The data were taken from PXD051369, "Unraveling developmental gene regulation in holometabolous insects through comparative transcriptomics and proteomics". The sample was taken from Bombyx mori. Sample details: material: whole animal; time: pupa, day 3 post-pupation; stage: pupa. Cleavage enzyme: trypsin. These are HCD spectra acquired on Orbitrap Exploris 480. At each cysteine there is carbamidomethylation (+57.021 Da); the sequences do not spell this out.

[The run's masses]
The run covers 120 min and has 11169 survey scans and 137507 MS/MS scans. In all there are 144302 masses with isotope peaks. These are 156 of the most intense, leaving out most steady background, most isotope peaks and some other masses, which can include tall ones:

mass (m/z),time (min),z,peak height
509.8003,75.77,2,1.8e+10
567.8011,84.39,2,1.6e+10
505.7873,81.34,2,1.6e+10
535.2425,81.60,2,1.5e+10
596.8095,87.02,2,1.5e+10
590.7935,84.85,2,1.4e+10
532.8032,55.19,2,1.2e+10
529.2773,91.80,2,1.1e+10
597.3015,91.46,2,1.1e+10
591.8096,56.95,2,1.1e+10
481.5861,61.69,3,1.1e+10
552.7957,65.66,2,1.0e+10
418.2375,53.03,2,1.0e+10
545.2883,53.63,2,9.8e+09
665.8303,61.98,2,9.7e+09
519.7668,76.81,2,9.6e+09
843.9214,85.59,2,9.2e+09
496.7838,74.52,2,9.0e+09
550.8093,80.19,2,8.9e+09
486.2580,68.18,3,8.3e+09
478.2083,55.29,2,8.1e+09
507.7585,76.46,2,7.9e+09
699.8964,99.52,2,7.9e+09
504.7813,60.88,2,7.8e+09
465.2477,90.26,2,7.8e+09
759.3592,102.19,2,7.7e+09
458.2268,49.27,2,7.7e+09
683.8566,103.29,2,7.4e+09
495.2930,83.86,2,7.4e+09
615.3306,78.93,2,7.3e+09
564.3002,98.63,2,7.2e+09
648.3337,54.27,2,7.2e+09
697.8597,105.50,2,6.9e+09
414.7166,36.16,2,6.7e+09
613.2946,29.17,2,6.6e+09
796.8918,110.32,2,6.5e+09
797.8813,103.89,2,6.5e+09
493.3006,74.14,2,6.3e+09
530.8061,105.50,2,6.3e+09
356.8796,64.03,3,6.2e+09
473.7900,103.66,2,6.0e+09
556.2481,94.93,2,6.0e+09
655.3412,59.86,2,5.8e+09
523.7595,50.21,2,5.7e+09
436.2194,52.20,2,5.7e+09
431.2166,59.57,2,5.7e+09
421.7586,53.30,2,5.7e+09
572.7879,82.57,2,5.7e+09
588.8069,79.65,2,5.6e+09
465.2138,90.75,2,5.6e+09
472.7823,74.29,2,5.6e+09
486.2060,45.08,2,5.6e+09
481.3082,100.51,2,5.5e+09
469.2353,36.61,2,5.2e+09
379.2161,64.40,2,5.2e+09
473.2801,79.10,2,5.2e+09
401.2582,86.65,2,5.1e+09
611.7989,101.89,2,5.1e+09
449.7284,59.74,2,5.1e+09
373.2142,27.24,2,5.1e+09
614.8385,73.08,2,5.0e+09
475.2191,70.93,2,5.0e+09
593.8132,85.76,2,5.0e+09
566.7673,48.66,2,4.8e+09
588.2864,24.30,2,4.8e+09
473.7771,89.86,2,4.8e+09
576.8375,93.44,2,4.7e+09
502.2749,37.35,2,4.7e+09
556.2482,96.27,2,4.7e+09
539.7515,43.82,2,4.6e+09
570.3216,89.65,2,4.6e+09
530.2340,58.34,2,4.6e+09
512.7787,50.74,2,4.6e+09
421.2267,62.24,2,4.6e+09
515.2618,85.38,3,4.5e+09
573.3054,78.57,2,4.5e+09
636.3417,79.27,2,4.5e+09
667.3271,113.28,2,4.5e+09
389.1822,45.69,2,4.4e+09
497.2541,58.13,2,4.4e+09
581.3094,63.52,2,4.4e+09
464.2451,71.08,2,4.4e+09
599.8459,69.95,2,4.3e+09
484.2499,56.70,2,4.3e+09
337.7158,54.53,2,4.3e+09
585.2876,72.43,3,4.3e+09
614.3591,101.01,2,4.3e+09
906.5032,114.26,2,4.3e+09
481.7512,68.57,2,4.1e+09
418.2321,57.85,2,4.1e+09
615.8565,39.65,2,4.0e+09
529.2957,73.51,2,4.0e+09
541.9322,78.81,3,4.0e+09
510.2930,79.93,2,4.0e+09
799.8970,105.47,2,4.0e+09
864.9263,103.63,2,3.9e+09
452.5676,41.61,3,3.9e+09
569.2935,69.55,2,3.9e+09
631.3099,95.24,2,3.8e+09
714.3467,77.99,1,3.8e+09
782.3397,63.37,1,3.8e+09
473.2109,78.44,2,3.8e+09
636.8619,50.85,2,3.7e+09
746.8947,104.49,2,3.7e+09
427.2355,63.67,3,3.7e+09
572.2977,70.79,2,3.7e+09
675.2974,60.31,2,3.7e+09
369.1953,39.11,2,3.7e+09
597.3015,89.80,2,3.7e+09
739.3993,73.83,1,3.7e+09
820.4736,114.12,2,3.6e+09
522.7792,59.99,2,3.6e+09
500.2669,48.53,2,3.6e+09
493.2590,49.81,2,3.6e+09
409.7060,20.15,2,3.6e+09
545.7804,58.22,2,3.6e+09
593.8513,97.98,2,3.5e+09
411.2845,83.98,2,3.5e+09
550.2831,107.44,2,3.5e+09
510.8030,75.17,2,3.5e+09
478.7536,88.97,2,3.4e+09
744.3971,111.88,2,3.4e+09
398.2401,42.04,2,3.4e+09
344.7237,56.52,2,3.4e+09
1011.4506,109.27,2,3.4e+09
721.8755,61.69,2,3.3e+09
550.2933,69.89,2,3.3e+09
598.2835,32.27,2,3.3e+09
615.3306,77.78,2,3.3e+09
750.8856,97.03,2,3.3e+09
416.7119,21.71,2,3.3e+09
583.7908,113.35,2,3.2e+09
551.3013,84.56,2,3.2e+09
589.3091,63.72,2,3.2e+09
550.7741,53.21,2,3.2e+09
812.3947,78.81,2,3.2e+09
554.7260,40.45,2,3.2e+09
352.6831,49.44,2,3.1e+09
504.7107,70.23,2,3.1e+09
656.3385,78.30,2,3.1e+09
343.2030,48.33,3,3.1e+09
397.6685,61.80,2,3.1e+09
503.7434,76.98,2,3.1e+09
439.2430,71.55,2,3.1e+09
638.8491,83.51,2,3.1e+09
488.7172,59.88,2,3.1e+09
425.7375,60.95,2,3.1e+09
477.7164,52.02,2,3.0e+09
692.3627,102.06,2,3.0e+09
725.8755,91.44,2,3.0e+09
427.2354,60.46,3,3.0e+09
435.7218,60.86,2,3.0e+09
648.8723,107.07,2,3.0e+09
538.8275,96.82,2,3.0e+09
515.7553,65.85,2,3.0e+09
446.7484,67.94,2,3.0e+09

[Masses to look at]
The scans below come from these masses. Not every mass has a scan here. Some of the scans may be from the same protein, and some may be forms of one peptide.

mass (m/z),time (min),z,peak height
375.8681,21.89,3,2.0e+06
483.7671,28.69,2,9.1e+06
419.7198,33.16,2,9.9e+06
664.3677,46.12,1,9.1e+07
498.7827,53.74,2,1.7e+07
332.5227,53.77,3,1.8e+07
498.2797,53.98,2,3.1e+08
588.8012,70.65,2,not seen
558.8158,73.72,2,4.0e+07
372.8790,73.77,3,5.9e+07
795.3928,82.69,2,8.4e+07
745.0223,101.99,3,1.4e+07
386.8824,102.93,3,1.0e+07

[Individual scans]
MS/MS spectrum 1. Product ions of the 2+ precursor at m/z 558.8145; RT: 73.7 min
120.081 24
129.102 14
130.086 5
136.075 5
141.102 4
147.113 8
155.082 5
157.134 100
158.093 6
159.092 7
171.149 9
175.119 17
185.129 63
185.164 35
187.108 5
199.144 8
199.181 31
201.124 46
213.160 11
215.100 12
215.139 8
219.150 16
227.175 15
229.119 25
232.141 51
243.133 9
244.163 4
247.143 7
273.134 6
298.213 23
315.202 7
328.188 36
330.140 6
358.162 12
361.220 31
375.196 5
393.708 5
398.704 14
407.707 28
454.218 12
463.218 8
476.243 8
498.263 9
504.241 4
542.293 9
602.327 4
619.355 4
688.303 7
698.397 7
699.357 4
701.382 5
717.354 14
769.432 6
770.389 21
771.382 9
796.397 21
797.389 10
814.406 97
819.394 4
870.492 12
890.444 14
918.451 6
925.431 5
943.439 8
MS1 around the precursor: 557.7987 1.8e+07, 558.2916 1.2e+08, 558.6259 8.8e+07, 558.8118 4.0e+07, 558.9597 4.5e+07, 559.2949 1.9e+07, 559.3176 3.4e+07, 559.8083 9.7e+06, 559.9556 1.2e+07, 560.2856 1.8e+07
Fragment annotation: 120.081: imm(F), 129.102: y1-H2O, 130.086: y1-NH3, 147.113: y1, 219.150: a2, 247.143: b2, 698.397: y6, 769.432: y7
Candidates, best first:
  VFTAGPFHLK (prob. 0.90)
Source protein: UDP-N-acetylglucosamine diphosphorylase (101746744, A0A089PRC4)

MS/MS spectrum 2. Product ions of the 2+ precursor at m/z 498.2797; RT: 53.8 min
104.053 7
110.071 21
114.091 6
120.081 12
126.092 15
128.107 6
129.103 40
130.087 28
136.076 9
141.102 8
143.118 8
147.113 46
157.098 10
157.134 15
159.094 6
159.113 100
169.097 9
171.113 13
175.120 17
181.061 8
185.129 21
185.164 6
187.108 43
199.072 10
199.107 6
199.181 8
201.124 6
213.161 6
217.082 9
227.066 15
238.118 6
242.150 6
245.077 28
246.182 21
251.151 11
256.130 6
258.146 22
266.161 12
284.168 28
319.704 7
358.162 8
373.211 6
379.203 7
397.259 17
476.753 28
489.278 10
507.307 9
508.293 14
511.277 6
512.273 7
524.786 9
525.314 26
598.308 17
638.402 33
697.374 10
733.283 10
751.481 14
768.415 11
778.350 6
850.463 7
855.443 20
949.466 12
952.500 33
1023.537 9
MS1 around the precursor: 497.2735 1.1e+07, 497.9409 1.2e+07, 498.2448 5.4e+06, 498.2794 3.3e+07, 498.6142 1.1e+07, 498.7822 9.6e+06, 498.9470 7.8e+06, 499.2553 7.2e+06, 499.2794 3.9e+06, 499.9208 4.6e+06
Fragment annotation: 110.071: imm(H), 129.103: y1-H2O, 130.087: y1-NH3, 147.113: y1, 217.082: a2, 227.066: b2-H2O, 245.077: b2, 266.161: y2-H2O, 284.168: y2, 319.704: y5++, 358.162: b3, 397.259: y3, 489.278: precursor-H2O++, 507.307: y4-H2O, 508.293: y4-NH3, 525.314: y4, 638.402: y5, 751.481: y6
Candidates, best first:
  EDLLQLHK (prob. 0.99)
Source protein: UDP-N-acetylglucosamine diphosphorylase (101746744, A0A089PRC4)

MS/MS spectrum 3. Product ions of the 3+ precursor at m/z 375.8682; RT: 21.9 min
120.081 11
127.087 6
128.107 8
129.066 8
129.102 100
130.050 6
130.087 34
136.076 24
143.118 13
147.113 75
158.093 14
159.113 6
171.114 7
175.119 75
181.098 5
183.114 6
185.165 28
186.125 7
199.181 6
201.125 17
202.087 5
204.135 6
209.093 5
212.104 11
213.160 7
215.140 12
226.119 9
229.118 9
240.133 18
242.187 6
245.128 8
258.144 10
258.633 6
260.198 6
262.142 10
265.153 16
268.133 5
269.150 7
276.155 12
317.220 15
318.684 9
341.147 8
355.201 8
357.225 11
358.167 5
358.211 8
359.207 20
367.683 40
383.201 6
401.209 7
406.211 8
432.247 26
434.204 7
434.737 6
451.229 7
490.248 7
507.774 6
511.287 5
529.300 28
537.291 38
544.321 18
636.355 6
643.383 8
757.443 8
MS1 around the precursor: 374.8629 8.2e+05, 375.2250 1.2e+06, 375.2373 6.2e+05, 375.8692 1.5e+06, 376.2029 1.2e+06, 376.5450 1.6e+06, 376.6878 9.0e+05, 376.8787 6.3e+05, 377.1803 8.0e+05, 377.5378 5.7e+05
Fragment annotation: 120.081: b2-H2O++, 129.102: y1-H2O, 130.087: y1-NH3, 147.113: y1, 159.113: y3++, 226.119: b4-NH3++, 240.133: b2-NH3, 242.187: y2-H2O, 260.198: y2, 265.153: y5++, 317.220: y3, 341.147: int PNE, 432.247: y4, 451.229: b4-NH3, 490.248: b9++, 529.300: y5
Candidates, best first:
  QKPNEPN[+0.9840]GIK (prob. 0.99)
Source protein: UDP-N-acetylglucosamine diphosphorylase (101746744, A0A089PRC4)

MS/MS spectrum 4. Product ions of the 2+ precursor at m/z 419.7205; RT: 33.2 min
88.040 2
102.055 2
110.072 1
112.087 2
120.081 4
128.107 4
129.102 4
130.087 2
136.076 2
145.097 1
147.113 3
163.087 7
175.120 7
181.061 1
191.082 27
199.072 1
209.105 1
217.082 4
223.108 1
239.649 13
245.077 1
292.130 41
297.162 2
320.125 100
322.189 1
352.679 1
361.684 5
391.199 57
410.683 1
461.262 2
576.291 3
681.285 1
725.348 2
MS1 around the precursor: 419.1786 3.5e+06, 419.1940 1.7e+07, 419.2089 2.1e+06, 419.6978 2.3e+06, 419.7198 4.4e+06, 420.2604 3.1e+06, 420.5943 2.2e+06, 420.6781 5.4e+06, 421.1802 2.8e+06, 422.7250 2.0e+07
Fragment annotation: 102.055: imm(E), 120.081: imm(F), 129.102: y1-H2O, 130.087: y1-NH3, 147.113: y1, 725.348: y6
Candidates, best first:
  ISNFETK (prob. 0.40)
Source protein: UDP-N-acetylglucosamine diphosphorylase (101746744, A0A089PRC4), if the peptide is right

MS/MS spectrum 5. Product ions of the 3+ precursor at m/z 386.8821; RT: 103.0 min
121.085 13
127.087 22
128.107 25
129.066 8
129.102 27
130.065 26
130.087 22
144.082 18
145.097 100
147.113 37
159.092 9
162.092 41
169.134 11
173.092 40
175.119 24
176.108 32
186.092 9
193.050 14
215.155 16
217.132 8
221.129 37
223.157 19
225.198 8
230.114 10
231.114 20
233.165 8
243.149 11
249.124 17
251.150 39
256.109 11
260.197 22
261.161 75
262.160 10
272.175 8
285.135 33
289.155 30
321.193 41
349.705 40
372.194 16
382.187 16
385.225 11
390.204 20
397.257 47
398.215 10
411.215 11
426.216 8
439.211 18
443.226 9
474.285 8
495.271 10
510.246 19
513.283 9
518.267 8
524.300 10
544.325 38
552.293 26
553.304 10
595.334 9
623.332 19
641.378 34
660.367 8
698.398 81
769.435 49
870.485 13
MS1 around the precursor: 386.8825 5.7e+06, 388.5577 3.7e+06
Compared with scan 1, this peptide measures about 42.01 Da heavier. The peaks in common include scan 1's y1, y6 and y7. Shifted by that mass: scan 1's b2 to 289.155.
Fragment annotation: 129.066: int AG, 129.102: y1-H2O, 130.087: y1-NH3, 145.097: int TA-CO, 147.113: y1, 173.092: int TA, 221.129: int FT-CO, 223.157: int HL-CO, 230.114: int TAG, 231.114: int FT-H2O, 249.124: int FT, 251.150: int HL, 260.197: y2, 261.161: a2, 285.135: int FH, 289.155: b2, 321.193: y5++, 349.705: y6++, 372.194: b3-H2O, 382.187: int PFH, 385.225: y7++, 390.204: b3, 397.257: y3, 439.211: int GPFH, 443.226: b4-H2O, 495.271: int PFHL, 518.267: b5, 544.325: y4, 641.378: y5, 698.398: y6, 769.435: y7, 870.485: y8
Candidates, best first:
  [+42.0106]-VFTAGPFHLK (prob. 0.85)
Source protein: UDP-N-acetylglucosamine diphosphorylase (101746744, A0A089PRC4)

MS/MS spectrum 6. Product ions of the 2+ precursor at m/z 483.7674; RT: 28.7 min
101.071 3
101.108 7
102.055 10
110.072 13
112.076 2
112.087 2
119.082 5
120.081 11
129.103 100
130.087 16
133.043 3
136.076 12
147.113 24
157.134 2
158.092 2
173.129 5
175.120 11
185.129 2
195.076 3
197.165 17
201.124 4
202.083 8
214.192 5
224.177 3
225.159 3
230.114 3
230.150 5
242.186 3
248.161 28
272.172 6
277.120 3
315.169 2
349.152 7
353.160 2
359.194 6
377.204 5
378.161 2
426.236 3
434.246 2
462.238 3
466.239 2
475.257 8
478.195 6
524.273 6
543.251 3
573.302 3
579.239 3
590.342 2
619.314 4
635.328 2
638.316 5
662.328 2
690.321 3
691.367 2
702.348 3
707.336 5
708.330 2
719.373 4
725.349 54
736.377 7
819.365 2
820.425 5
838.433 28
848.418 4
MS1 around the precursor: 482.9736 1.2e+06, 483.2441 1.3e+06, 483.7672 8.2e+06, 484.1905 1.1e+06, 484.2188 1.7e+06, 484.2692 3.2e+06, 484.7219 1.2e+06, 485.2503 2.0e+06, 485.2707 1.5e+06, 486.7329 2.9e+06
Fragment annotation: 101.108: a1, 102.055: imm(E), 120.081: imm(F), 129.103: y1-H2O, 130.087: y1-NH3, 147.113: y1, 173.129: int IS-CO, 201.124: int IS, 202.083: int SN, 214.192: a2, 224.177: b2-H2O, 225.159: b2-NH3, 230.150: y2-H2O, 242.186: b2, 248.161: y2, 277.120: int FE, 315.169: int ISN, 349.152: int SNF, 359.194: y3-H2O, 377.204: y3, 426.236: b4-NH3, 462.238: int ISNF, 475.257: precursor-NH3++, 478.195: int SNFE, 524.273: y4, 573.302: b5-NH3, 638.316: y5, 702.348: b6-NH3, 707.336: y6-H2O, 719.373: b6, 725.349: y6, 820.425: b7, 838.433: y7
Candidates, best first:
  KISNFETK (prob. 0.99)
Source protein: UDP-N-acetylglucosamine diphosphorylase (101746744, A0A089PRC4)

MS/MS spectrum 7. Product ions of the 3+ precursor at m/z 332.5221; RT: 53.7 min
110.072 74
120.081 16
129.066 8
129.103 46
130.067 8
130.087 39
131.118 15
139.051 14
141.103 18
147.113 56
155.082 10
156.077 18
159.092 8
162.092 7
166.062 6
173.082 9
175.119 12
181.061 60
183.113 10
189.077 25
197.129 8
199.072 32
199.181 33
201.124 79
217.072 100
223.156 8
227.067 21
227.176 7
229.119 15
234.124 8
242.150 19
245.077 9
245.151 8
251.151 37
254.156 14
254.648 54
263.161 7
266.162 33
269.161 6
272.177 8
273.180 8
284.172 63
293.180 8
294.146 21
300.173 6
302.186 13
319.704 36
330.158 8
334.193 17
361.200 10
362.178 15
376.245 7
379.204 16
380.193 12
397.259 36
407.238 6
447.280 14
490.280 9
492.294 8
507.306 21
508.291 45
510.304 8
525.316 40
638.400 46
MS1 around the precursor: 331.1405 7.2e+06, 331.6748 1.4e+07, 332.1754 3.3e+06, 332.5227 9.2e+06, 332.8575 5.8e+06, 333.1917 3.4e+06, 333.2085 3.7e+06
The same neutral mass as scan 2, at another charge and at about the same time. Recurring here: scan 2's b2, y1, y2, y3, y4, y5 and y5++.
Fragment annotation: 110.072: imm(H), 129.103: y1-H2O, 130.087: y1-NH3, 147.113: y1, 227.067: b2-H2O, 245.077: b2, 254.648: y4-NH3++, 263.161: y4++, 266.162: y2-H2O, 284.172: y2, 319.704: y5++, 376.245: y6++, 397.259: y3, 492.294: int LQLH, 507.306: y4-H2O, 508.291: y4-NH3, 525.316: y4, 638.400: y5
Candidates, best first:
  EDLLQLHK (prob. 0.99)
Source protein: UDP-N-acetylglucosamine diphosphorylase (101746744, A0A089PRC4)

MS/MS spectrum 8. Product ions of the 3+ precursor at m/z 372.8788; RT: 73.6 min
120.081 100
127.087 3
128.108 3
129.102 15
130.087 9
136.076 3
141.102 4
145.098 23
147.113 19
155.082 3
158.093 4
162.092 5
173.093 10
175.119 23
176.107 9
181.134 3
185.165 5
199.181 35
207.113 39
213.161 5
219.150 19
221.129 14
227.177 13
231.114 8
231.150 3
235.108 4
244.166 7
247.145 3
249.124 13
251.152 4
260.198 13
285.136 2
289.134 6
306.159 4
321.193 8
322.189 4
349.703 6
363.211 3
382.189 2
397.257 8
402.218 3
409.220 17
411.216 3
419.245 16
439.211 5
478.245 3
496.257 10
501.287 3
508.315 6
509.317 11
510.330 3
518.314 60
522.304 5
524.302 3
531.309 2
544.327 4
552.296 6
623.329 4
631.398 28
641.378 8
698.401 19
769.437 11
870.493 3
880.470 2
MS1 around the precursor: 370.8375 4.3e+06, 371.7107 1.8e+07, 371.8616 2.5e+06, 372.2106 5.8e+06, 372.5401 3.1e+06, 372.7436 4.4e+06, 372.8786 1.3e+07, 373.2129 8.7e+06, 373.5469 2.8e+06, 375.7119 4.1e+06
The same neutral mass as scan 1, in a different charge state and at about the same time. Shared peaks include scan 1's b2, y1, y6 and y7.
Fragment annotation: 120.081: imm(F), 129.102: y1-H2O, 130.087: y1-NH3, 147.113: y1, 219.150: a2, 247.145: b2, 260.198: y2, 321.193: y5++, 349.703: y6++, 382.189: int PFH, 397.257: y3, 439.211: int GPFH, 544.327: y4, 641.378: y5, 698.401: y6, 769.437: y7, 870.493: y8
Candidates, best first:
  VFTAGPFHLK (prob. 0.99)
Source protein: UDP-N-acetylglucosamine diphosphorylase (101746744, A0A089PRC4)

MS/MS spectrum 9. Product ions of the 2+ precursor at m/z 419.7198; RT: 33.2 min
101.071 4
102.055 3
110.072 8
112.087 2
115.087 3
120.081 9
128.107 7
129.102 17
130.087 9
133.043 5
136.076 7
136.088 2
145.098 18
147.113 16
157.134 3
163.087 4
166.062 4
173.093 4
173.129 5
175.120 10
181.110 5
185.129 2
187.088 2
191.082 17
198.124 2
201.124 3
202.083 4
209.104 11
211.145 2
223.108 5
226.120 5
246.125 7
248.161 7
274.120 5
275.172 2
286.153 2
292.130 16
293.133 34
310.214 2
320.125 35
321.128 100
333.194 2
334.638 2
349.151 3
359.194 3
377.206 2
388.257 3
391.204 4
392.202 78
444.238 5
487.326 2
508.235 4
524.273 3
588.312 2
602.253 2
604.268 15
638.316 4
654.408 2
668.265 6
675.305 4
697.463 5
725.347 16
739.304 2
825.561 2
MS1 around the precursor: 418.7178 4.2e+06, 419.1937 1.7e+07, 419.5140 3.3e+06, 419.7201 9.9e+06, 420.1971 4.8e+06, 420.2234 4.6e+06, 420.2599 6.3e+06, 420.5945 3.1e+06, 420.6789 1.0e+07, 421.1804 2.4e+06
Against scan 6, this peptide measures about 128.10 Da lighter. The peaks in common include that scan's y1, y2, y3, y4, y5 and y6.
Fragment annotation: 102.055: imm(E), 120.081: imm(F), 129.102: y1-H2O, 130.087: y1-NH3, 147.113: y1, 173.129: a2, 201.124: b2, 248.161: y2, 359.194: y3-H2O, 377.206: y3, 524.273: y4, 638.316: y5, 675.305: b6-NH3, 725.347: y6
Candidates, best first:
  ISNFETK (prob. 0.90)
Source protein: UDP-N-acetylglucosamine diphosphorylase (101746744, A0A089PRC4)
Looks chimeric with: AHPQKPLVIGAK/3 at m/z 420.26, with 209.104: b2, 275.172: y3, 388.257: y4, 487.326: y5, 697.463: y7, 825.561: y8

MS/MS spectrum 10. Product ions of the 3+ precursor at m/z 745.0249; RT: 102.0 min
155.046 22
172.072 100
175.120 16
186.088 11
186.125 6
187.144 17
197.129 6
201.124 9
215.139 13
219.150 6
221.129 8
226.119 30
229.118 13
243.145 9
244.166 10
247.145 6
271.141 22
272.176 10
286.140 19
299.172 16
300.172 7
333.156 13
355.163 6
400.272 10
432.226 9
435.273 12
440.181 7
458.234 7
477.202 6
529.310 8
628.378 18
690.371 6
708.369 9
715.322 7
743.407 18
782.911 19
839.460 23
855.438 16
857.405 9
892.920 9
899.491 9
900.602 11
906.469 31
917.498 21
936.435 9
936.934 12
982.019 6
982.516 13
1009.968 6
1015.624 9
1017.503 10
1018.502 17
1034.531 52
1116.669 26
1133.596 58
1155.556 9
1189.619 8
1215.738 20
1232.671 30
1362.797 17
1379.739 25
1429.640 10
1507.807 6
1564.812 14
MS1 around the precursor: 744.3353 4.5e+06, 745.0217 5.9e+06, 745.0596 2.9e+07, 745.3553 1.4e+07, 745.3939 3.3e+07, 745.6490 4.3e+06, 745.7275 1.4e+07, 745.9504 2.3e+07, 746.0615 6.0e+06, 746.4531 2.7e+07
Fragment annotation: 175.120: y1, 187.144: a2, 197.129: b2-H2O, 215.139: b2, 435.273: y3, 708.369: y6, 715.322: y11++, 855.438: y7, 857.405: y14++, 892.920: y15++, 936.435: y16++, 936.934: y16++ isotope, 1009.968: y17++, 1018.502: y8, 1155.556: y9, 1429.640: y11
Candidates, best first:
  LTFSAGNICNHYFSADFLR (prob. 0.99)
Source protein: UDP-N-acetylglucosamine diphosphorylase (101746744, A0A089PRC4)
Looks chimeric with: GNVEGVLGQFVVQYDVERPK/3 at m/z 745.06, with 172.072: b2, 244.166: y2, 271.141: b3, 529.310: y4, 628.378: y5, 743.407: y6, 906.469: y7, 1034.531: y8, 1133.596: y9, 1232.671: y10, 1379.739: y11, 1564.812: y13

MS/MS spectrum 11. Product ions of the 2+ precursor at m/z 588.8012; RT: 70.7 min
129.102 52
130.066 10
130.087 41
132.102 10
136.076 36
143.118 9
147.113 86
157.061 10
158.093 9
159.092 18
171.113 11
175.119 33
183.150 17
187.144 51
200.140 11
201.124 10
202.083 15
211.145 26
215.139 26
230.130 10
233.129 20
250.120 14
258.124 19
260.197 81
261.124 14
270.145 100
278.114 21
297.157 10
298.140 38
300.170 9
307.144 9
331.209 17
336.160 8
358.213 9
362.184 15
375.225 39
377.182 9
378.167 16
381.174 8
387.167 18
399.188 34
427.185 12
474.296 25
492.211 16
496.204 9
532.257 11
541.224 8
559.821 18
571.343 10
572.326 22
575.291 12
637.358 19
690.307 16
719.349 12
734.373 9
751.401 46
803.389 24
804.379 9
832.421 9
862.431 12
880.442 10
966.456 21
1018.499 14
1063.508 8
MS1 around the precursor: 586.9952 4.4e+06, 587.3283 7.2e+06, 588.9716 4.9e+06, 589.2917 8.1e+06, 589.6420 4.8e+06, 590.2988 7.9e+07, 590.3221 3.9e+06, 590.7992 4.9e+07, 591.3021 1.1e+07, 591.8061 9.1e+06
Fragment annotation: 136.076: imm(Y), 158.093: y1-NH3, 175.119: y1, 183.150: a2, 211.145: b2, 331.209: y3, 532.257: y9++, 690.307: y6, 803.389: y7, 966.456: y8, 1063.508: y9
Candidates, best first:
  IPYIDEN[+0.9840]GVR (prob. 0.98)
Source protein: UDP-N-acetylglucosamine diphosphorylase (101746744, A0A089PRC4)

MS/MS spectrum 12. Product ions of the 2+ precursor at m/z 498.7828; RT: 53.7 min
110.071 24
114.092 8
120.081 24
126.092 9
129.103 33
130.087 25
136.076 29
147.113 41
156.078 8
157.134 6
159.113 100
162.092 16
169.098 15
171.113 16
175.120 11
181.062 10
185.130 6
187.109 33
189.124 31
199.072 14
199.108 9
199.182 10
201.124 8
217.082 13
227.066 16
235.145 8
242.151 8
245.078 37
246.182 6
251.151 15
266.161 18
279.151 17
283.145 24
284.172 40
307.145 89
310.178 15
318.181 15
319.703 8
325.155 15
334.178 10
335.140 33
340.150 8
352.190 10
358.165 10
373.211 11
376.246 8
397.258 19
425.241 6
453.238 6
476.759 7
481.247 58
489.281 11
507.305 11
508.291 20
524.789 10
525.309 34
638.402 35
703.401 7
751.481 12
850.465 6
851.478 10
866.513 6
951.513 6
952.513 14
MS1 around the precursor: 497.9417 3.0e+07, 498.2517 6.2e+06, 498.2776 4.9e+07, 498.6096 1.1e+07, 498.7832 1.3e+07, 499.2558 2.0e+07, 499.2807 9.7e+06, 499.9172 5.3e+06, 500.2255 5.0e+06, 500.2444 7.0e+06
Fragment annotation: 110.071: imm(H), 129.103: y1-H2O, 130.087: y1-NH3, 147.113: y1, 217.082: a2, 227.066: b2-H2O, 245.078: b2, 266.161: y2-H2O, 284.172: y2, 319.703: y5++, 340.150: b3-H2O, 358.165: b3, 376.246: y6++, 397.258: y3, 425.241: y7-NH3++, 453.238: b4-H2O, 489.281: precursor-H2O++, 507.305: y4-H2O, 508.291: y4-NH3, 525.309: y4, 638.402: y5, 751.481: y6, 866.513: y7
Candidates, best first:
  EDLLQLHK via the M+1 peak (prob. 0.99)
Source protein: UDP-N-acetylglucosamine diphosphorylase (101746744, A0A089PRC4)

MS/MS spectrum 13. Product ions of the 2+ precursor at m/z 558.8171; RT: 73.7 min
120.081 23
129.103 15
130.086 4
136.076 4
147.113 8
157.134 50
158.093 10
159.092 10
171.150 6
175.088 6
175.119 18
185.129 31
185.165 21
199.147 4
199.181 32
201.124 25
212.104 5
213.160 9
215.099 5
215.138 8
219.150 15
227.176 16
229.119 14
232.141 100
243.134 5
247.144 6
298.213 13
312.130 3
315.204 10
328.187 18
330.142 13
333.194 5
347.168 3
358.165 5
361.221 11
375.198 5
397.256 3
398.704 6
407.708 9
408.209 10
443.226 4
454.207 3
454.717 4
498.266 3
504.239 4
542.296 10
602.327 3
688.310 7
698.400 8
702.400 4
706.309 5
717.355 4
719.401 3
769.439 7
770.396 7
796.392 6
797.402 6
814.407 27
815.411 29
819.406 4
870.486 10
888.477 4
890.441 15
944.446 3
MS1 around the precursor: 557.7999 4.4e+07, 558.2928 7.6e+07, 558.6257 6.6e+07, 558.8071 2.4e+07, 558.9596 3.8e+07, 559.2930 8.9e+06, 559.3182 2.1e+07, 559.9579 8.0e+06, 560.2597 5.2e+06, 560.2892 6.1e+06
Same neutral mass as scan 8, at another charge and at about the same time. The peaks in common include scan 8's b2, y1, y3, y6, y7 and y8.
Fragment annotation: 120.081: imm(F), 129.103: y1-H2O, 130.086: y1-NH3, 147.113: y1, 219.150: a2, 247.144: b2, 397.256: y3, 698.400: y6, 769.439: y7, 870.486: y8
Candidates, best first:
  VFTAGPFHLK (prob. 0.90)
Source protein: UDP-N-acetylglucosamine diphosphorylase (101746744, A0A089PRC4)

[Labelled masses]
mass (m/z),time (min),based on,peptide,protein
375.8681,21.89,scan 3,QKPNEPN[+0.9840]GIK,UDP-N-acetylglucosamine diphosphorylase (A0A089PRC4)
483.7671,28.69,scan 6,KISNFETK,UDP-N-acetylglucosamine diphosphorylase (A0A089PRC4)
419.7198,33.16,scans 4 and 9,ISNFETK,UDP-N-acetylglucosamine diphosphorylase (A0A089PRC4)
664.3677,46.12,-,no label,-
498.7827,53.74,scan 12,EDLLQLHK via the M+1 peak,UDP-N-acetylglucosamine diphosphorylase (A0A089PRC4)
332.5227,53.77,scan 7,EDLLQLHK,UDP-N-acetylglucosamine diphosphorylase (A0A089PRC4)
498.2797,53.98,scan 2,EDLLQLHK,UDP-N-acetylglucosamine diphosphorylase (A0A089PRC4)
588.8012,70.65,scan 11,IPYIDEN[+0.9840]GVR,UDP-N-acetylglucosamine diphosphorylase (A0A089PRC4)
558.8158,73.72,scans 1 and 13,VFTAGPFHLK,UDP-N-acetylglucosamine diphosphorylase (A0A089PRC4)
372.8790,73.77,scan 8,VFTAGPFHLK,UDP-N-acetylglucosamine diphosphorylase (A0A089PRC4)
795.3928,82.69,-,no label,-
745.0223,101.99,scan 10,LTFSAGNICNHYFSADFLR,UDP-N-acetylglucosamine diphosphorylase (A0A089PRC4)
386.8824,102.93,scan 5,[+42.0106]-VFTAGPFHLK,UDP-N-acetylglucosamine diphosphorylase (A0A089PRC4)

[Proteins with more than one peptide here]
- Scans 1, 2, 3, 5, 6, 7, 8, 9, 10, 11, 12 and 13: 7 peptides of UDP-N-acetylglucosamine diphosphorylase (101746744, A0A089PRC4). These scans cover residues 319-345, 355-374, 419-426 and 463-472 of its 486 residues. Scan 4 may belong here too.